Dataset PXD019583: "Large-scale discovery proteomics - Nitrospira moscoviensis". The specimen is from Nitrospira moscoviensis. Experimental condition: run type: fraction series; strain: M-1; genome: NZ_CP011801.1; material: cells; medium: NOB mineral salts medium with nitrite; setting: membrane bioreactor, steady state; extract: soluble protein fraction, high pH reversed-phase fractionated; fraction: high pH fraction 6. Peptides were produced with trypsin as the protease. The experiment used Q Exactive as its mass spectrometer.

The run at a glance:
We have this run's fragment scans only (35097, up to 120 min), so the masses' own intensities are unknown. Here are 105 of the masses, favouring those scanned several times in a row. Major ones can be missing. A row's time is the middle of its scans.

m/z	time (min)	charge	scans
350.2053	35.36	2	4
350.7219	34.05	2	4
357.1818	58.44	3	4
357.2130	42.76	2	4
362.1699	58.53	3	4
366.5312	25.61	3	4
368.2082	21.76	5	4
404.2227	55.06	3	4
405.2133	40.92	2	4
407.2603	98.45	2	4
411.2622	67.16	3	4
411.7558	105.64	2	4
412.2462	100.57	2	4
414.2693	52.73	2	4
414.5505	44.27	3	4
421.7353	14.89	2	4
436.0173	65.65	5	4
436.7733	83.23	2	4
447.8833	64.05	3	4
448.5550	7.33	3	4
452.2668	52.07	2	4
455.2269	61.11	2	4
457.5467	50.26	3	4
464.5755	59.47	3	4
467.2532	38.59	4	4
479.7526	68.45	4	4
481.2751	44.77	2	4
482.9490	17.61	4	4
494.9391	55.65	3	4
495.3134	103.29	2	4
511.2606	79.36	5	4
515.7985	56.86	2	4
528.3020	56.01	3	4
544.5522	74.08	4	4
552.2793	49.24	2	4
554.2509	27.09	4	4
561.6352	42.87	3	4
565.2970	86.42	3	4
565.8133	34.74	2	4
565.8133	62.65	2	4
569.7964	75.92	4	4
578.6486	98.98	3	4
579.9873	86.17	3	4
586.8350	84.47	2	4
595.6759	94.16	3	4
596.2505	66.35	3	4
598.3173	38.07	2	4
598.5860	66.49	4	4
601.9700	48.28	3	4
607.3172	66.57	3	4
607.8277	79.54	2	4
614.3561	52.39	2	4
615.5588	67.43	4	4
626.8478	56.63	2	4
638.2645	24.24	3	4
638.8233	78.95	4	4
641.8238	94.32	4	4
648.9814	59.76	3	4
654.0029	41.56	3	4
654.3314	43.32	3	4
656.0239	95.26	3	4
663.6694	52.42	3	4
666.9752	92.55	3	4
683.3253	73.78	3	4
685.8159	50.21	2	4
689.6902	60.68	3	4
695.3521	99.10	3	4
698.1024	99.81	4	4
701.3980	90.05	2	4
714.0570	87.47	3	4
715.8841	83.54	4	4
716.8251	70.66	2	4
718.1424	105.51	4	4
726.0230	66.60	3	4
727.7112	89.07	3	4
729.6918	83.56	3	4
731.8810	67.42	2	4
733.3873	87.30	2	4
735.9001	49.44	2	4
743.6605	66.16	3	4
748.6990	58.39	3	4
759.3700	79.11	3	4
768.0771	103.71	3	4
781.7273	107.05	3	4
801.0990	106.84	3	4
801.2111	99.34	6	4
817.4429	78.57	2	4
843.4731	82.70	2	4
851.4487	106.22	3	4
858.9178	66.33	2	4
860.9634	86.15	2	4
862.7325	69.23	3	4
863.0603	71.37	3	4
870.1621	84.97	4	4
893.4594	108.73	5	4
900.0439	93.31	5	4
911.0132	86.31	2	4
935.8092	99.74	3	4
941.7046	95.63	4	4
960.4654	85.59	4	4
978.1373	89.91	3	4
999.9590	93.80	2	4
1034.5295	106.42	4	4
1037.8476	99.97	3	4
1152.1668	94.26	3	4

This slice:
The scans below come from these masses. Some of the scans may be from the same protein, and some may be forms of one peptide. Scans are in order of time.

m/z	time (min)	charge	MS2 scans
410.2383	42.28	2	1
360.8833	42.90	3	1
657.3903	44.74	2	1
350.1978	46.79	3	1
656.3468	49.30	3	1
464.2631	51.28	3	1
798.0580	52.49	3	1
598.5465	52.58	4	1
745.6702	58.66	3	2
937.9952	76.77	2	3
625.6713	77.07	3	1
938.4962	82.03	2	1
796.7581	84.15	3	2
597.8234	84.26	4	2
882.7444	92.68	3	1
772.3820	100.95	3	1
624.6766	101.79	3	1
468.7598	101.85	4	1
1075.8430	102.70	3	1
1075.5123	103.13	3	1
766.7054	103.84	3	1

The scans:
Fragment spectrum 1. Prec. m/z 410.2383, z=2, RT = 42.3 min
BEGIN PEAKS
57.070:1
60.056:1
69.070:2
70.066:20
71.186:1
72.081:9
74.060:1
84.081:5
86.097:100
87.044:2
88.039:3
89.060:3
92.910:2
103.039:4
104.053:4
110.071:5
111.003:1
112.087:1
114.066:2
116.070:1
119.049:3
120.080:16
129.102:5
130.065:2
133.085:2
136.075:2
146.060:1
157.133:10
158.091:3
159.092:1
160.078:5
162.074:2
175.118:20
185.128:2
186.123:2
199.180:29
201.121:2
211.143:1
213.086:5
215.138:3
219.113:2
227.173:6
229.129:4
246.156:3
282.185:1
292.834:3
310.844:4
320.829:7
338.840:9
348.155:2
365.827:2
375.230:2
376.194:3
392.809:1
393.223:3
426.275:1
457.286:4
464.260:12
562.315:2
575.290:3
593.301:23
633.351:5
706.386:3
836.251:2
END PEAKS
Possible peptides:
* LLEAFAR 0.99
Peak labels:
| m/z | ion |
|---|---|
| 86.10 | imm. L/I |
| 112.09 | imm. R-NH3 |
| 120.08 | imm. F |
| 158.09 | y1-NH3 |
| 175.12 | y1 |
| 199.18 | a2 |
| 219.11 | int. AF |
| 227.17 | b2 |
| 229.13 | y2-NH3 |
| 246.16 | y2 |
| 348.16 | int. EAF |
| 376.19 | y3-NH3 |
| 393.22 | y3 |
| 464.26 | y4 |
| 575.29 | y5-H2O |
| 593.30 | y5 |
| 706.39 | y6 |

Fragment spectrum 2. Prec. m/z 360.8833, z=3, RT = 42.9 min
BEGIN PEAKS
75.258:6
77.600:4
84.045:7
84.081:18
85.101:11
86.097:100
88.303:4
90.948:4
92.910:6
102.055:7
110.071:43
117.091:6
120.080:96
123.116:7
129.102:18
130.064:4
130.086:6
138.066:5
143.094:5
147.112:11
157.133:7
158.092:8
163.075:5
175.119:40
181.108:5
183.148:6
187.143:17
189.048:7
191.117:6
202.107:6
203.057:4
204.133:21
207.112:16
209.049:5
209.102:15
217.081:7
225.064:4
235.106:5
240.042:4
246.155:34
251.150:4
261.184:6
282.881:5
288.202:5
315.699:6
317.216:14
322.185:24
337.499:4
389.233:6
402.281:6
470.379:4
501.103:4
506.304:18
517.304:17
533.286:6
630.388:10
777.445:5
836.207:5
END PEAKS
Possible peptides:
* LAHLLSELGK 0.80
* anything else 0.20
Peak labels:
| m/z | ion |
|---|---|
| 84.05 | imm. E-H2O |
| 84.08 | imm. K-NH3 |
| 86.10 | imm. L/I |
| 102.06 | imm. E |
| 110.07 | imm. H |
| 129.10 | y1-H2O |
| 130.09 | y1-NH3 |
| 147.11 | y1 |
| 157.13 | a2 |
| 204.13 | y2 |
| 317.22 | y3 |
| 322.19 | b3 |
| 533.29 | y5 |

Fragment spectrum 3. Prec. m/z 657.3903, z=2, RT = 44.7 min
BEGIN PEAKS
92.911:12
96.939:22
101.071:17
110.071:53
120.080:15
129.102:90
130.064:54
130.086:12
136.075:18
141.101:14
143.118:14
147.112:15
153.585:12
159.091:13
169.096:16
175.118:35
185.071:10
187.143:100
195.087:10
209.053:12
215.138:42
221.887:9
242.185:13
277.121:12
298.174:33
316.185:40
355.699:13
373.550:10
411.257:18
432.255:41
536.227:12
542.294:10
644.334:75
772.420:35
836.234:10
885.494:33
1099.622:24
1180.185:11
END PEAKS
Possible peptides:
* TITILKPDGLSR 0.99
Peak labels:
| m/z | ion |
|---|---|
| 175.12 | y1 |
| 187.14 | a2 |
| 215.14 | b2 |
| 242.19 | int. LK |
| 298.17 | b3-H2O |
| 316.19 | b3 |
| 411.26 | b4-H2O |
| 432.26 | y4 |
| 644.33 | y6 |

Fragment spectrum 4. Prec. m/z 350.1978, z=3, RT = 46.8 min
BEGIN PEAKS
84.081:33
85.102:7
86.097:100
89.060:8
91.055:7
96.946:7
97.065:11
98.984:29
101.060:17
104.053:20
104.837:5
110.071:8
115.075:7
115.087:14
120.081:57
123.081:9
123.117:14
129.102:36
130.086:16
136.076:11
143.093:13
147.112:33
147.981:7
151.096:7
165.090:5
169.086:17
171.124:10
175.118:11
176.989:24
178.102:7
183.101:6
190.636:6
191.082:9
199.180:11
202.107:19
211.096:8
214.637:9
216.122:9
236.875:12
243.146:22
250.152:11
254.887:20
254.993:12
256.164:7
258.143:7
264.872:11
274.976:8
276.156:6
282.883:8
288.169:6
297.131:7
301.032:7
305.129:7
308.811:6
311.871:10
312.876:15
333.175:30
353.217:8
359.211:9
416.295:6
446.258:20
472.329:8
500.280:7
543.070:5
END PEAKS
Possible peptides:
* MKVPFLGEK 0.75
* anything else 0.25
Peak labels:
| m/z | ion |
|---|---|
| 84.08 | imm. K-NH3 |
| 86.10 | imm. L/I |
| 104.05 | imm. M |
| 120.08 | imm. F |
| 129.10 | y1-H2O |
| 130.09 | y1-NH3 |
| 147.11 | y1 |
| 258.14 | y2-H2O |
| 276.16 | y2 |
| 288.17 | y5-H2O^2+ |
| 333.18 | y3 |
| 359.21 | b3 |
| 446.26 | y4 |

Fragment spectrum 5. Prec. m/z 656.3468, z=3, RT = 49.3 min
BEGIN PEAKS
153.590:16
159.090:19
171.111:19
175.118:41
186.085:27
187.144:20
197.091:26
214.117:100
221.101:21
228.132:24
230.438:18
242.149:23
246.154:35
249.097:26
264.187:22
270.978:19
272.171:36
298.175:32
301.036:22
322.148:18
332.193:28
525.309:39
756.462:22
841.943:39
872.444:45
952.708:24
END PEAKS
Possible peptides:
* VNAPGPNGFLKPTDNIGQK 0.60
* anything else 0.40
Peak labels:
| m/z | ion |
|---|---|
| 197.09 | b2-NH3 |
| 214.12 | b2 |
| 332.19 | y3 |
| 841.94 | y16^2+ |
| 872.44 | y8 |

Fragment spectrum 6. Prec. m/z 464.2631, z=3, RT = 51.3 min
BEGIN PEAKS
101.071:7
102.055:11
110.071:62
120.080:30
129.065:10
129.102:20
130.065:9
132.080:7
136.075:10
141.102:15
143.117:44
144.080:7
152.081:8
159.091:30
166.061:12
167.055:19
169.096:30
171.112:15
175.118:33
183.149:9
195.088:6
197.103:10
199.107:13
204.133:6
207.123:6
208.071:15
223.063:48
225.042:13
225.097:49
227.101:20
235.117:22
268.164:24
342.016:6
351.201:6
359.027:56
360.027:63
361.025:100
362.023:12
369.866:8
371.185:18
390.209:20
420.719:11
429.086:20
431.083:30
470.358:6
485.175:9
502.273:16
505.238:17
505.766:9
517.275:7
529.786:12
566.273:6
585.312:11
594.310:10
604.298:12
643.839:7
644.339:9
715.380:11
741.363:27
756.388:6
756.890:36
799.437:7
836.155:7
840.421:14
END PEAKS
Possible peptides:
* GLIPAVVHVDGSAR 0.99
Peak labels:
| m/z | ion |
|---|---|
| 110.07 | imm. H |
| 143.12 | a2 |
| 171.11 | b2 |
| 175.12 | y1 |
| 268.16 | int. PAV |
| 369.87 | y11^3+ |
| 371.19 | y7^2+ |
| 390.21 | y4 |
| 420.72 | y8^2+ |
| 505.24 | y5 |
| 505.77 | y10^2+ |
| 604.30 | y6 |
| 741.36 | y7 |
| 840.42 | y8 |

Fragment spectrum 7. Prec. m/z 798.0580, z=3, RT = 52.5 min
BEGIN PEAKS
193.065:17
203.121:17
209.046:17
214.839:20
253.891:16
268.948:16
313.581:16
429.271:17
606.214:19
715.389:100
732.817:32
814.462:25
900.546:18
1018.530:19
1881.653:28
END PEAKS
Possible peptides:
* VMEQHHFHSTTELVPMLAQR as its M+1 isotope 0.60
* anything else 0.40
Peak labels:
| m/z | ion |
|---|---|
| 203.12 | a2 |
| 715.39 | y6 |
| 732.82 | b12^2+ |
| 814.46 | y7 |

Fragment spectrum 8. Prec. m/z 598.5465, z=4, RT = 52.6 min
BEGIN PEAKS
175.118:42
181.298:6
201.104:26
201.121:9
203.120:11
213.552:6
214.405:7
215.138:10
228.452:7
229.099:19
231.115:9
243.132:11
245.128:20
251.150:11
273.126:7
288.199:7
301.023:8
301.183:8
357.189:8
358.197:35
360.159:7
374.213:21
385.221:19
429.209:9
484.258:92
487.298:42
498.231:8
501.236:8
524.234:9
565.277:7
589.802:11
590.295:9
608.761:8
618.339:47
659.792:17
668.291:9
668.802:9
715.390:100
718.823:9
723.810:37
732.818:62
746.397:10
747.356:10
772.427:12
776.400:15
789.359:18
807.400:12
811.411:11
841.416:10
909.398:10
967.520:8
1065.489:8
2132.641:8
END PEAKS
Possible peptides:
* VMEQHHFHSTTELVPMLAQR 0.99
Peak labels:
| m/z | ion |
|---|---|
| 175.12 | y1 |
| 201.10 | int. PM-CO |
| 203.12 | a2 |
| 215.14 | int. EL-CO |
| 229.10 | int. PM |
| 231.12 | b2 |
| 243.13 | int. EL |
| 357.19 | y3-NH3 |
| 358.20 | y6^2+ |
| 360.16 | b3 |
| 374.21 | y3 |
| 487.30 | y4 |
| 608.76 | b10-H2O^2+ |
| 618.34 | y5 |
| 668.29 | b11^2+ |
| 715.39 | y6 |
| 723.81 | b12-H2O^2+ |
| 732.82 | b12^2+ |
| 789.36 | b13^2+ |
| 909.40 | b7 |

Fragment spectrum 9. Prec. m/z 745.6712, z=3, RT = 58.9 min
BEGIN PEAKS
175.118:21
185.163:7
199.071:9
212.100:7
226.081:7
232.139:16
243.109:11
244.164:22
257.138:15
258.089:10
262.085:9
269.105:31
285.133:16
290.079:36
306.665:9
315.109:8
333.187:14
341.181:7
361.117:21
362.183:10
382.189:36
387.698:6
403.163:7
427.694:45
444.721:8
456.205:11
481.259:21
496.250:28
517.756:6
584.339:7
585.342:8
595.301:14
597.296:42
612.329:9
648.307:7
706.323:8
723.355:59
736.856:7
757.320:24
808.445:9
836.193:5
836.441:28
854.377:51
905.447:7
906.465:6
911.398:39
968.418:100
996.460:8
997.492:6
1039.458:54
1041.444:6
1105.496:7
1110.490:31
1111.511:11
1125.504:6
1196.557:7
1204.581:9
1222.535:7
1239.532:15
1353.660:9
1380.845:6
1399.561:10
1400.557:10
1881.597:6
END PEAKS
Possible peptides:
* MHLVNQIC[Carbamidomethyl]EAAGGPC[Carbamidomethyl]TYTGR 0.99
Peak labels:
| m/z | ion |
|---|---|
| 175.12 | y1 |
| 212.10 | int. GGP |
| 232.14 | y2 |
| 243.11 | int. NQ |
| 258.09 | int. PC[Carbamidomethyl] |
| 262.09 | int. C[Carbamidomethyl]T |
| 269.11 | b2 |
| 290.08 | int. C[Carbamidomethyl]E |
| 315.11 | int. GPC[Carbamidomethyl] |
| 333.19 | y3 |
| 361.12 | int. C[Carbamidomethyl]EA |
| 362.18 | b6^2+ |
| 382.19 | b3 |
| 403.16 | int. IC[Carbamidomethyl]E |
| 427.69 | y7^2+ |
| 456.21 | y8^2+ |
| 481.26 | b4 |
| 496.25 | y4 |
| 595.30 | b5 |
| 597.30 | y5 |
| 706.32 | b6-NH3 |
| 723.36 | b6 |
| 757.32 | y6 |
| 808.45 | a7 |
| 836.44 | b7 |
| 854.38 | y7 |
| 911.40 | y8 |
| 968.42 | y9 |
| 996.46 | b8 |
| 1039.46 | y10 |
| 1110.49 | y11 |
| 1125.50 | b9 |
| 1196.56 | b10 |
| 1239.53 | y12 |
| 1399.56 | y13 |
| 1400.56 | y13 iso1 |

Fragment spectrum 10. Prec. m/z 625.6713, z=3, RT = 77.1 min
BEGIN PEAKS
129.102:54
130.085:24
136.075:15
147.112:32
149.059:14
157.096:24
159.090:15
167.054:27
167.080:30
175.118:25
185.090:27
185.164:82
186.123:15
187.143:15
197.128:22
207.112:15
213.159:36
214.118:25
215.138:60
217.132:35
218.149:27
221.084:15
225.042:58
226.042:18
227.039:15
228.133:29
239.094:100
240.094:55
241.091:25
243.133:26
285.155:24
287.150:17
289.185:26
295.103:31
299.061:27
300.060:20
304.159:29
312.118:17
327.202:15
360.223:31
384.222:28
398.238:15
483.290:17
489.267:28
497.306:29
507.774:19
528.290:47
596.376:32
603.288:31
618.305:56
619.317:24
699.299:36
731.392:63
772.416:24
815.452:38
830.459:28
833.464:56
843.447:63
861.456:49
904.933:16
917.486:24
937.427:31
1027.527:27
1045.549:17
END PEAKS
Possible peptides:
* ELFRPFAPSVLEEAAAK 0.99
Peak labels:
| m/z | ion |
|---|---|
| 129.10 | y1-H2O |
| 130.09 | y1-NH3 |
| 147.11 | y1 |
| 214.12 | int. AAA |
| 215.14 | a2 |
| 218.15 | y2 |
| 243.13 | b2 |
| 289.19 | y3 |
| 360.22 | y4 |
| 489.27 | y5 |
| 507.77 | y10^2+ |
| 528.29 | b4-H2O |
| 618.31 | y6 |
| 731.39 | y7 |
| 772.42 | b6-H2O |
| 830.46 | y8 |
| 833.46 | a7 |
| 843.45 | b7-H2O |
| 861.46 | b7 |
| 917.49 | y9 |
| 1027.53 | b9-H2O |
| 1045.55 | b9 |

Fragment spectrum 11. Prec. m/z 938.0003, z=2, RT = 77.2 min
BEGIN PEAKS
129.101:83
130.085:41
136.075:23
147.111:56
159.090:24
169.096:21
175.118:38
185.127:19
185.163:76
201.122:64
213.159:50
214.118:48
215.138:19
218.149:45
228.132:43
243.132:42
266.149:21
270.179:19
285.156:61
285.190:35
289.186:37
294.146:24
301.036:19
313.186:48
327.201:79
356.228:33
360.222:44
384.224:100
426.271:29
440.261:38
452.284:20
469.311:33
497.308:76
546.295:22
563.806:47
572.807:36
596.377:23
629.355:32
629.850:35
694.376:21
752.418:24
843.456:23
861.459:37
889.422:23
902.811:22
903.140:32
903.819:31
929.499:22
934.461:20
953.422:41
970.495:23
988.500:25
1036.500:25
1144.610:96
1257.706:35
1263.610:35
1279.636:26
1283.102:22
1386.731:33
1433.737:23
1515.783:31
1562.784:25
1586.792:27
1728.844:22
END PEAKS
The same neutral mass as scan 10, at another charge and at about the same time. The peaks in common include that scan's b2, b7, y1, y2, y3 and y4.
Possible peptides:
* ELFRPFAPSVLEEAAAK 0.99
Peak labels:
| m/z | ion |
|---|---|
| 129.10 | y1-H2O |
| 130.09 | y1-NH3 |
| 147.11 | y1 |
| 201.12 | y2-NH3 |
| 214.12 | int. AAA |
| 215.14 | a2 |
| 218.15 | y2 |
| 243.13 | b2 |
| 289.19 | y3 |
| 360.22 | y4 |
| 546.30 | b4 |
| 563.81 | b10-H2O^2+ |
| 572.81 | b10^2+ |
| 629.36 | b11^2+ |
| 843.46 | b7-H2O |
| 861.46 | b7 |
| 929.50 | parent-NH3^2+ |
| 1144.61 | b10 |
| 1257.71 | b11 |
| 1386.73 | b12 |
| 1515.78 | b13 |
| 1586.79 | b14 |

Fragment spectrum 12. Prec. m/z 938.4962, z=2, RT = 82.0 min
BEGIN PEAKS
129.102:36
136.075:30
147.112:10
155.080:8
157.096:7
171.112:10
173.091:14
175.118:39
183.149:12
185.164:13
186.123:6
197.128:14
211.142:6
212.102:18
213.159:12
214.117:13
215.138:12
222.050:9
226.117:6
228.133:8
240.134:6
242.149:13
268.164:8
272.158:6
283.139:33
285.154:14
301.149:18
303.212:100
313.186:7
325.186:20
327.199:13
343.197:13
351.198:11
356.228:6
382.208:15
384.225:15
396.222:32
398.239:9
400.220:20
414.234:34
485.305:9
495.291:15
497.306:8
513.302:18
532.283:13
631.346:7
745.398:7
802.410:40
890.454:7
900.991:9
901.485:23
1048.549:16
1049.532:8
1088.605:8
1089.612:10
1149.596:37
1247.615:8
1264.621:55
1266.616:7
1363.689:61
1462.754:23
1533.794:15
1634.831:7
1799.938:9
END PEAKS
Possible peptides:
* GAITAVVDTFVGNVGGDKR 0.99
Peak labels:
| m/z | ion |
|---|---|
| 129.10 | int. VG-CO |
| 155.08 | int. TA-H2O |
| 157.10 | int. VG |
| 171.11 | int. AV |
| 173.09 | int. TA |
| 175.12 | y1 |
| 186.12 | int. NV-CO |
| 197.13 | int. IT-H2O |
| 214.12 | int. NV |
| 215.14 | int. IT |
| 242.15 | b3 |
| 272.16 | int. TAV |
| 301.15 | int. GDK |
| 303.21 | y2 |
| 325.19 | b4-H2O |
| 343.20 | b4 |
| 396.22 | b5-H2O |
| 414.23 | b5 |
| 485.31 | a6 |
| 495.29 | b6-H2O |
| 513.30 | b6 |
| 532.28 | y5 |
| 631.35 | y6 |
| 745.40 | y7 |
| 802.41 | y8 |
| 901.49 | y9 |
| 1048.55 | y10 |
| 1149.60 | y11 |
| 1264.62 | y12 |
| 1363.69 | y13 |
| 1462.75 | y14 |
| 1533.79 | y15 |
| 1634.83 | y16 |

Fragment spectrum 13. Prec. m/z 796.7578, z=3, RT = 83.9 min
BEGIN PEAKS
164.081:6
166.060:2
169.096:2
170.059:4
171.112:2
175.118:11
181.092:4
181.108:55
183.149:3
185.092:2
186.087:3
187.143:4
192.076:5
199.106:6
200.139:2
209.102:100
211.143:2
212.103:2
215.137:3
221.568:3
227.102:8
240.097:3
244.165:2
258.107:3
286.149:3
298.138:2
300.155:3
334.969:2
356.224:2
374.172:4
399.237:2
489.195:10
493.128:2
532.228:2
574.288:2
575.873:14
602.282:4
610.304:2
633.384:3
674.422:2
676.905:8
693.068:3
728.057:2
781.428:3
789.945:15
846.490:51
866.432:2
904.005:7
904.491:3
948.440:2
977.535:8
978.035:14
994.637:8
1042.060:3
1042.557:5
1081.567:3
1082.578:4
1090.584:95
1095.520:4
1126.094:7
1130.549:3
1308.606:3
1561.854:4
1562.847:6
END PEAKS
Possible peptides:
* HAPEFDLPESDRPILLAAIGAR 0.99
Peak labels:
| m/z | ion |
|---|---|
| 169.10 | int. AP |
| 171.11 | int. IG |
| 175.12 | y1 |
| 181.11 | a2 |
| 183.15 | int. LP-CO |
| 199.11 | int. PE-CO |
| 209.10 | b2 |
| 211.14 | int. LP |
| 227.10 | int. PE |
| 286.15 | y3-NH3 |
| 298.14 | int. APE |
| 374.17 | int. PEF |
| 399.24 | y4-NH3 |
| 489.20 | int. PEFD |
| 575.87 | y11^2+ |
| 602.28 | int. PEFDL |
| 633.38 | y12^2+ |
| 676.91 | y13^2+ |
| 781.43 | y15-NH3^2+ |
| 789.95 | y15^2+ |
| 846.49 | y16^2+ |
| 904.01 | y17^2+ |
| 977.54 | y18^2+ |
| 978.04 | y18^2+ iso1 |
| 994.64 | y10 |
| 1042.06 | y19^2+ |
| 1042.56 | y19^2+ iso1 |
| 1081.57 | y20-H2O^2+ |
| 1090.58 | y20^2+ |
| 1126.09 | y21^2+ |
| 1561.85 | y15-NH3 |
| 1562.85 | y15-NH3 iso1 |

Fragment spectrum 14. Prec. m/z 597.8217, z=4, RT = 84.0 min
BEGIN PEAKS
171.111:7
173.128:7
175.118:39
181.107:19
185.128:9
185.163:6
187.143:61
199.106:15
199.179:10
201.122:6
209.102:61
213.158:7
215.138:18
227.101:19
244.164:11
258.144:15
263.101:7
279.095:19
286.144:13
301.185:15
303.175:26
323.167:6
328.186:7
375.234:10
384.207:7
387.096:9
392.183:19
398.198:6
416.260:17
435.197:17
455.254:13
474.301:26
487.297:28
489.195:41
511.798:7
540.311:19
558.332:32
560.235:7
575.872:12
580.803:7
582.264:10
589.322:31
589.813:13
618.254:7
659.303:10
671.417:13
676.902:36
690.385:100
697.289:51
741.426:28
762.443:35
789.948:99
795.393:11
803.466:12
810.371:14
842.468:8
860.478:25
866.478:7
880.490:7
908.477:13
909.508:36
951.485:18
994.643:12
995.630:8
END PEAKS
Same neutral mass as scan 13, in a different charge state and at about the same time. Recurring here: that scan's b2, y1, y10, y11^2+, y13^2+ and y15^2+.
Possible peptides:
* HAPEFDLPESDRPILLAAIGAR 0.99
Peak labels:
| m/z | ion |
|---|---|
| 171.11 | int. IG |
| 175.12 | y1 |
| 181.11 | a2 |
| 185.13 | int. LA |
| 199.11 | int. PE-CO |
| 209.10 | b2 |
| 227.10 | int. PE |
| 263.10 | int. FD |
| 303.18 | y3 |
| 416.26 | y4 |
| 435.20 | b4 |
| 487.30 | y5 |
| 489.20 | int. PEFD |
| 558.33 | y6 |
| 575.87 | y11^2+ |
| 582.26 | b5 |
| 671.42 | y7 |
| 676.90 | y13^2+ |
| 697.29 | b6 |
| 741.43 | y14^2+ |
| 789.95 | y15^2+ |
| 810.37 | b7 |
| 951.49 | b17^2+ |
| 994.64 | y10 |

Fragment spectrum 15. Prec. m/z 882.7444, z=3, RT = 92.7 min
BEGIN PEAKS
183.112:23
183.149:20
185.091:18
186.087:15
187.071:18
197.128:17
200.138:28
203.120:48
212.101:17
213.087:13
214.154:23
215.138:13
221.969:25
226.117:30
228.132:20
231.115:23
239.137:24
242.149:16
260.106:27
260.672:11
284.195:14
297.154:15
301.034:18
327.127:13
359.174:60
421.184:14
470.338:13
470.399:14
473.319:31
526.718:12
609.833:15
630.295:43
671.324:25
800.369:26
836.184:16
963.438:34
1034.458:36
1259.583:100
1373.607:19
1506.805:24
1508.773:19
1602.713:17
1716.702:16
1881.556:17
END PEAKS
Possible peptides:
* VMQIETNLDDLNPQAYEHLMDR as its M+1 isotope 0.75
* VMQIETNLDDLN[Deamidated]PQAYEHLMDR 0.05
* VMQIETN[Deamidated]LDDLNPQAYEHLMDR 0.05
Deamidation and a 13C precursor both add about 1 Da.
Peak labels for the first candidate:
| m/z | ion |
|---|---|
| 200.14 | int. NL-CO |
| 203.12 | a2 |
| 212.10 | int. NP |
| 214.15 | int. QI-CO |
| 226.12 | int. PQ |
| 228.13 | int. NL |
| 231.12 | b2 |
| 242.15 | int. QI |
| 260.11 | int. MQ |
| 297.15 | int. PQA |
| 359.17 | b3 |
| 421.18 | y3 |
| 630.30 | y10^2+ |
| 671.32 | y5 |
| 800.37 | y6 |
| 963.44 | y7 |
| 1034.46 | y8 |
| 1259.58 | y10 |
| 1373.61 | y11 |

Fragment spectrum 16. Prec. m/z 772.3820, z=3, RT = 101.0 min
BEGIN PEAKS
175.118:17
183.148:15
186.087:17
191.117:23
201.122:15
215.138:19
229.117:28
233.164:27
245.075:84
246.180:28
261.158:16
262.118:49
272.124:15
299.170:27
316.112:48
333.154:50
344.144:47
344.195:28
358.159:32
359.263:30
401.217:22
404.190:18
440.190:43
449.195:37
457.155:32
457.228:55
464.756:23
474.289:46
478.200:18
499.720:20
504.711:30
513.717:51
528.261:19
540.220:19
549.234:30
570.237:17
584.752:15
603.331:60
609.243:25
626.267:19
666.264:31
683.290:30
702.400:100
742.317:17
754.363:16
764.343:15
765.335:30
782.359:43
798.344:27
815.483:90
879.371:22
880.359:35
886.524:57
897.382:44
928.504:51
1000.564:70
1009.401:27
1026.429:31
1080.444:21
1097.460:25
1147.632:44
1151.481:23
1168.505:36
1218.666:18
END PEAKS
Possible peptides:
* QTHAGMGVDEAAFNALVEDLVK 0.99
Peak labels:
| m/z | ion |
|---|---|
| 186.09 | int. NA |
| 201.12 | int. VE-CO |
| 229.12 | int. VE |
| 245.08 | int. DE |
| 246.18 | y2 |
| 262.12 | int. FN |
| 272.12 | int. GVD |
| 299.17 | int. NAL |
| 316.11 | int. DEA |
| 333.15 | int. AFN |
| 344.14 | int. VDE |
| 358.16 | int. EDL |
| 359.26 | y3 |
| 404.19 | int. AAFN |
| 440.19 | b9-H2O^2+ |
| 449.20 | b9^2+ |
| 457.23 | int. LVED |
| 474.29 | y4 |
| 478.20 | b5-NH3 |
| 504.71 | b10-H2O^2+ |
| 513.72 | b10^2+ |
| 549.23 | b11^2+ |
| 584.75 | b12^2+ |
| 603.33 | y5 |
| 609.24 | b6-NH3 |
| 626.27 | b6 |
| 666.26 | b7-NH3 |
| 683.29 | b7 |
| 702.40 | y6 |
| 742.32 | b15-NH3^2+ |
| 754.36 | a8 |
| 764.34 | b8-H2O |
| 765.34 | b8-NH3 |
| 782.36 | b8 |
| 815.48 | y7 |
| 879.37 | b9-H2O |
| 880.36 | b9-NH3 |
| 886.52 | y8 |
| 897.38 | b9 |
| 1000.56 | y9 |
| 1009.40 | b10-NH3 |
| 1026.43 | b10 |
| 1080.44 | b11-NH3 |
| 1097.46 | b11 |
| 1147.63 | y10 |
| 1151.48 | b12-NH3 |
| 1168.51 | b12 |
| 1218.67 | y11 |

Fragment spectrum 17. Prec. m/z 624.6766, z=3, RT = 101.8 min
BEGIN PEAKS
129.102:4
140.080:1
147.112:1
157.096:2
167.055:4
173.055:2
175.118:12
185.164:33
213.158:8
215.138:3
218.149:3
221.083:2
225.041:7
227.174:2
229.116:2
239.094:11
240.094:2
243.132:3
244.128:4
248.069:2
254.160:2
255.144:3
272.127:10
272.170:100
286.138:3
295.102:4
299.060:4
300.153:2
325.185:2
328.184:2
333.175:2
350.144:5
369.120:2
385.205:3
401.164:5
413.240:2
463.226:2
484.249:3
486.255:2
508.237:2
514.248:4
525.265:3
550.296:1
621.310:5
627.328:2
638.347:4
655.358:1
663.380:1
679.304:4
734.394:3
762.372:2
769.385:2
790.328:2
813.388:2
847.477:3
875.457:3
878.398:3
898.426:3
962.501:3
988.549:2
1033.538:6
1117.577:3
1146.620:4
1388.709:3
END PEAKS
Possible peptides:
* LVDGVELLADILHPDPR 0.99
Peak labels:
| m/z | ion |
|---|---|
| 129.10 | int. GV-CO |
| 157.10 | int. GV |
| 173.06 | int. DG |
| 175.12 | y1 |
| 185.16 | a2 |
| 213.16 | b2 |
| 215.14 | int. EL-CO |
| 227.17 | int. LL |
| 229.12 | int. VE |
| 243.13 | int. EL |
| 254.16 | y2-H2O |
| 255.14 | y2-NH3 |
| 272.17 | y2 |
| 286.14 | int. GVE |
| 300.15 | int. LAD |
| 328.18 | b3 |
| 350.14 | int. HPD |
| 385.21 | b4 |
| 401.16 | int. DGVE |
| 413.24 | int. LLAD |
| 463.23 | int. LHPD |
| 484.25 | y4 |
| 621.31 | y5 |
| 734.39 | y6 |
| 847.48 | y7 |
| 962.50 | y8 |
| 1033.54 | y9 |
| 1146.62 | y10 |
Probably co-isolated: NPLAELMEVAQSC[Carbamidomethyl]VDAK [z=3] - y1 147.11, y2 218.15, b3 325.19, y3 333.18, b5 525.27, b6 638.35, y6 679.30, b7 769.39, y8 878.40, b8 898.43

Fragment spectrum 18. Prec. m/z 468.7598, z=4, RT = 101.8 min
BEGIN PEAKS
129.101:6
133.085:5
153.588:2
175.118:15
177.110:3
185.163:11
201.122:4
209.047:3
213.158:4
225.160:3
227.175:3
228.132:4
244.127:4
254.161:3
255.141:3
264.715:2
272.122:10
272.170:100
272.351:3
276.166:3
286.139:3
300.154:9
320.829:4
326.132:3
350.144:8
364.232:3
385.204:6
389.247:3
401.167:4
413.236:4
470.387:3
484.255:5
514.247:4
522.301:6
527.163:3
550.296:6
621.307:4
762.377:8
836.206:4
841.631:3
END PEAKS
Same neutral mass as scan 17, at another charge and at about the same time. Shared peaks include that scan's b2, b4, y1, y2, y4 and y5.
Possible peptides:
* LVDGVELLADILHPDPR 0.90
Peak labels:
| m/z | ion |
|---|---|
| 175.12 | y1 |
| 185.16 | a2 |
| 213.16 | b2 |
| 227.18 | int. LL |
| 254.16 | y2-H2O |
| 255.14 | y2-NH3 |
| 272.12 | int. VDG |
| 272.17 | y2 |
| 286.14 | int. GVE |
| 300.15 | int. LAD |
| 350.14 | int. HPD |
| 364.23 | int. ILH |
| 385.20 | b4 |
| 401.17 | int. DGVE |
| 413.24 | int. LLAD |
| 484.26 | y4 |
| 621.31 | y5 |

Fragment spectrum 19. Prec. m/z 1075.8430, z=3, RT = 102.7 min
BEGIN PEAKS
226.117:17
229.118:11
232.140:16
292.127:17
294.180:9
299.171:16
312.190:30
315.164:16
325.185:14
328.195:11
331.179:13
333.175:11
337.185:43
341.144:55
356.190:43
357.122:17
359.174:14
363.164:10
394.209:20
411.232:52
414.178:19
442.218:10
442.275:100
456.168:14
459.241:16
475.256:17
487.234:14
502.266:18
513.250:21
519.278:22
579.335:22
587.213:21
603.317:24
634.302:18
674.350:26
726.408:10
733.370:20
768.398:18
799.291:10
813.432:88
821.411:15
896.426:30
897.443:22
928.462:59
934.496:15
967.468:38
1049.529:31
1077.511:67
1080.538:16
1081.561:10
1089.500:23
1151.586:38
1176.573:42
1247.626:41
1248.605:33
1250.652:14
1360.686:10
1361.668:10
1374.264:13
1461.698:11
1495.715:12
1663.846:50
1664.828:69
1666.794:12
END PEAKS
Possible peptides:
* TPIYQAFIDPQDMDETLATFN[Deamidated]SFHPIGR 0.99
Peak labels:
| m/z | ion |
|---|---|
| 232.14 | y2 |
| 294.18 | b3-H2O |
| 312.19 | b3 |
| 328.20 | y3-NH3 |
| 341.14 | int. DPQ |
| 363.16 | int. YQA |
| 442.28 | y4 |
| 456.17 | int. DPQD |
| 475.26 | b4 |
| 502.27 | int. PIYQ |
| 579.34 | y5 |
| 587.21 | int. PQDMD |
| 603.32 | b5 |
| 674.35 | b6 |
| 726.41 | y6 |
| 813.43 | y7 |
| 821.41 | b7 |
| 928.46 | y8 |
| 934.50 | b8 |
| 1049.53 | b9 |
| 1176.57 | y10 |
| 1247.63 | y11 |
| 1360.69 | y12 |

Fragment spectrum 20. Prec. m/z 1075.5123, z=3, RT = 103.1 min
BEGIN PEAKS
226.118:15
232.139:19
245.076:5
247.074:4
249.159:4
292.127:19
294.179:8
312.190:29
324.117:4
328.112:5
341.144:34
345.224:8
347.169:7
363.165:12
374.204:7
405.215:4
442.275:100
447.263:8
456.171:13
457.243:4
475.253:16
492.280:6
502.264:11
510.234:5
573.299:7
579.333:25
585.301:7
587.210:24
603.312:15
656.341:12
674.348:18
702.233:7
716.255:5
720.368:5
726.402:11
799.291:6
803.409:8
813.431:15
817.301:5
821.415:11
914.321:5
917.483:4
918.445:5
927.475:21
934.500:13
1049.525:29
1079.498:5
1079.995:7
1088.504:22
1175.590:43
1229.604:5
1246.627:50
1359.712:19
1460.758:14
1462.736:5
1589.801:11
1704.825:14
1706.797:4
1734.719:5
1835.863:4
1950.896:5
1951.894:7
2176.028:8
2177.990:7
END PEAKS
Compared with scan 19, the neutral mass is about 0.99 Da lighter. Shared peaks include that scan's b7, b8, b9, y2, y4, y5, y6 and y7. Shifted by that mass: scan 19's y8 to 927.48, y10 to 1175.59, y11 to 1246.63, y12 to 1359.71.
Possible peptides:
* TPIYQAFIDPQDMDETLATFNSFHPIGR 0.99
Peak labels:
| m/z | ion |
|---|---|
| 226.12 | int. PQ |
| 232.14 | y2 |
| 245.08 | int. DE |
| 247.07 | int. DM |
| 292.13 | int. YQ |
| 294.18 | b3-H2O |
| 312.19 | b3 |
| 341.14 | int. DPQ |
| 345.22 | y3 |
| 347.17 | int. QAF |
| 363.17 | int. YQA |
| 374.20 | int. PIY |
| 405.22 | int. IYQ |
| 442.28 | y4 |
| 456.17 | int. DPQD |
| 457.24 | b4-H2O |
| 475.25 | b4 |
| 502.26 | int. PIYQ |
| 510.23 | int. YQAF |
| 573.30 | int. PIYQA |
| 579.33 | y5 |
| 585.30 | b5-H2O |
| 587.21 | int. PQDMD |
| 603.31 | b5 |
| 656.34 | b6-H2O |
| 674.35 | b6 |
| 716.26 | int. PQDMDE |
| 720.37 | int. PIYQAF |
| 726.40 | y6 |
| 803.41 | b7-H2O |
| 813.43 | y7 |
| 821.42 | b7 |
| 918.45 | y16^2+ |
| 927.48 | y8 |
| 934.50 | b8 |
| 1049.53 | b9 |
| 1079.50 | y19-H2O^2+ |
| 1080.00 | y19-NH3^2+ |
| 1088.50 | y19^2+ |
| 1175.59 | y10 |
| 1229.60 | y11-NH3 |
| 1246.63 | y11 |
| 1359.71 | y12 |
| 1460.76 | y13 |
| 1589.80 | y14 |
| 1704.83 | y15 |
| 1835.86 | y16 |
| 1950.90 | y17 |
| 1951.89 | y17 iso1 |

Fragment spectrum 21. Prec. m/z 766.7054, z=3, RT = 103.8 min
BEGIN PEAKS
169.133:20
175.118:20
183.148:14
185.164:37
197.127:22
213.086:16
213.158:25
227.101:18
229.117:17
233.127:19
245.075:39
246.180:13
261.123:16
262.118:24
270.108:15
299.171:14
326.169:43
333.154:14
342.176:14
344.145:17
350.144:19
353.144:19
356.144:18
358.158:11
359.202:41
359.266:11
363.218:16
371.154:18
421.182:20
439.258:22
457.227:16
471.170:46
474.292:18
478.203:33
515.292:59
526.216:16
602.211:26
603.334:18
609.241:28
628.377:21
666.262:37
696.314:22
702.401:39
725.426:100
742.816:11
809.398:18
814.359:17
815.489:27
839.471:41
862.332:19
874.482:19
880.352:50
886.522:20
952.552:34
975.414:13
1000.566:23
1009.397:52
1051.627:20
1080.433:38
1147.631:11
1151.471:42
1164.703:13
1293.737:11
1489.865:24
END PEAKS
Compared with scan 16, this peptide measures about 17.03 Da lighter. Recurring here: that scan's y3, y4, y5, y6, y7, y8, y9 and y10. Shifted by that mass: scan 16's b6 to 609.24, b7 to 666.26, b9 to 880.35, b10 to 1009.40, b11 to 1080.43.
Possible peptides:
* [Gln->pyro-Glu]-QTHAGMGVDEAAFNALVEDLVK 0.99
Peak labels:
| m/z | ion |
|---|---|
| 213.09 | b2 |
| 246.18 | y2 |
| 299.17 | int. NAL |
| 333.15 | int. AFN |
| 344.15 | int. VDE |
| 350.14 | b3 |
| 358.16 | int. EDL |
| 359.27 | y3 |
| 421.18 | b4 |
| 457.23 | int. LVED |
| 474.29 | y4 |
| 478.20 | b5 |
| 603.33 | y5 |
| 609.24 | b6 |
| 666.26 | b7 |
| 702.40 | y6 |
| 815.49 | y7 |
| 880.35 | b9 |
| 886.52 | y8 |
| 1000.57 | y9 |
| 1009.40 | b10 |
| 1080.43 | b11 |
| 1147.63 | y10 |
| 1151.47 | b12 |

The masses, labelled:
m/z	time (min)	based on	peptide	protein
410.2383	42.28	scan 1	LLEAFAR	Carbamoyltransferase (A0A0K2GGI8)
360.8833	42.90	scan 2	LAHLLSELGK (uncertain)	Putative Transcriptional regulator (A0A0K2GIE5), if the peptide is right
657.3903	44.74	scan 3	TITILKPDGLSR	Putative Transcriptional regulator (A0A0K2GIE5)
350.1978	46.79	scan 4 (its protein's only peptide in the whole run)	MKVPFLGEK (uncertain)	Putative Copper-sensing transcriptional repressor csoR (A0A0K2GFV7), if the peptide is right (rests on one peptide)
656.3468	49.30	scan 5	VNAPGPNGFLKPTDNIGQK (uncertain)	DUF4331 domain-containing protein (A0A0K2G7U3), if the peptide is right
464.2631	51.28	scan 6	GLIPAVVHVDGSAR	Carbamoyltransferase (A0A0K2GGI8)
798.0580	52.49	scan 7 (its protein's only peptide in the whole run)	VMEQHHFHSTTELVPMLAQR as its M+1 isotope (uncertain)	HTH cro/C1-type domain-containing protein (A0A0K2GEX3), if the peptide is right (rests on one peptide)
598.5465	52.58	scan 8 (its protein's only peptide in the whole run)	VMEQHHFHSTTELVPMLAQR	HTH cro/C1-type domain-containing protein (A0A0K2GEX3) (rests on one peptide)
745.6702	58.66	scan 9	MHLVNQIC[Carbamidomethyl]EAAGGPC[Carbamidomethyl]TYTGR	Group 1 truncated hemoglobin (A0A0K2GBU2)
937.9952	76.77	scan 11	ELFRPFAPSVLEEAAAK	Carbamoyltransferase (A0A0K2GGI8)
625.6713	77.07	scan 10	ELFRPFAPSVLEEAAAK	Carbamoyltransferase (A0A0K2GGI8)
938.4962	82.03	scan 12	GAITAVVDTFVGNVGGDKR	Group 1 truncated hemoglobin (A0A0K2GBU2)
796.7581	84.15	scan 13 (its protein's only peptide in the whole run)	HAPEFDLPESDRPILLAAIGAR	Putative PIN domain protein (A0A0K2GF04) (rests on one peptide)
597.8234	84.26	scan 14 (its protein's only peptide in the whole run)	HAPEFDLPESDRPILLAAIGAR	Putative PIN domain protein (A0A0K2GF04) (rests on one peptide)
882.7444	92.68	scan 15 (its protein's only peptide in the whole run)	VMQIETNLDDLNPQAYEHLMDR as its M+1 isotope (uncertain)	Putative nickel insertion protein (A0A0K2G7U4) (rests on one peptide)
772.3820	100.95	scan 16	QTHAGMGVDEAAFNALVEDLVK	Group 1 truncated hemoglobin (A0A0K2GBU2)
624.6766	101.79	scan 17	LVDGVELLADILHPDPR	ABC-type transport system periplasmic binding protein (A0A0K2GAE3)
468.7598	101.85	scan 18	LVDGVELLADILHPDPR	ABC-type transport system periplasmic binding protein (A0A0K2GAE3)
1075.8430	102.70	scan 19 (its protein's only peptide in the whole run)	TPIYQAFIDPQDMDETLATFN[Deamidated]SFHPIGR	Putative 3-oxoacyl-(Acyl-carrier-protein) reductase (A0A0K2GI21) (rests on one peptide)
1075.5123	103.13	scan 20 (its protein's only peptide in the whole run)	TPIYQAFIDPQDMDETLATFNSFHPIGR	Putative 3-oxoacyl-(Acyl-carrier-protein) reductase (A0A0K2GI21) (rests on one peptide)
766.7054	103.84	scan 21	[Gln->pyro-Glu]-QTHAGMGVDEAAFNALVEDLVK	Group 1 truncated hemoglobin (A0A0K2GBU2)

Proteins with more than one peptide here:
- Scans 1, 6, 10 and 11: 3 peptides of Carbamoyltransferase (NITMOv2_3683, A0A0K2GGI8). These scans cover residues 448-464, 487-500 and 515-521 of its 575 residues.
- Scans 9, 12, 16 and 21: 3 peptides of Group 1 truncated hemoglobin (NITMOv2_1993, A0A0K2GBU2). These scans cover residues 40-58, 73-92 and 96-117 of its 147 residues.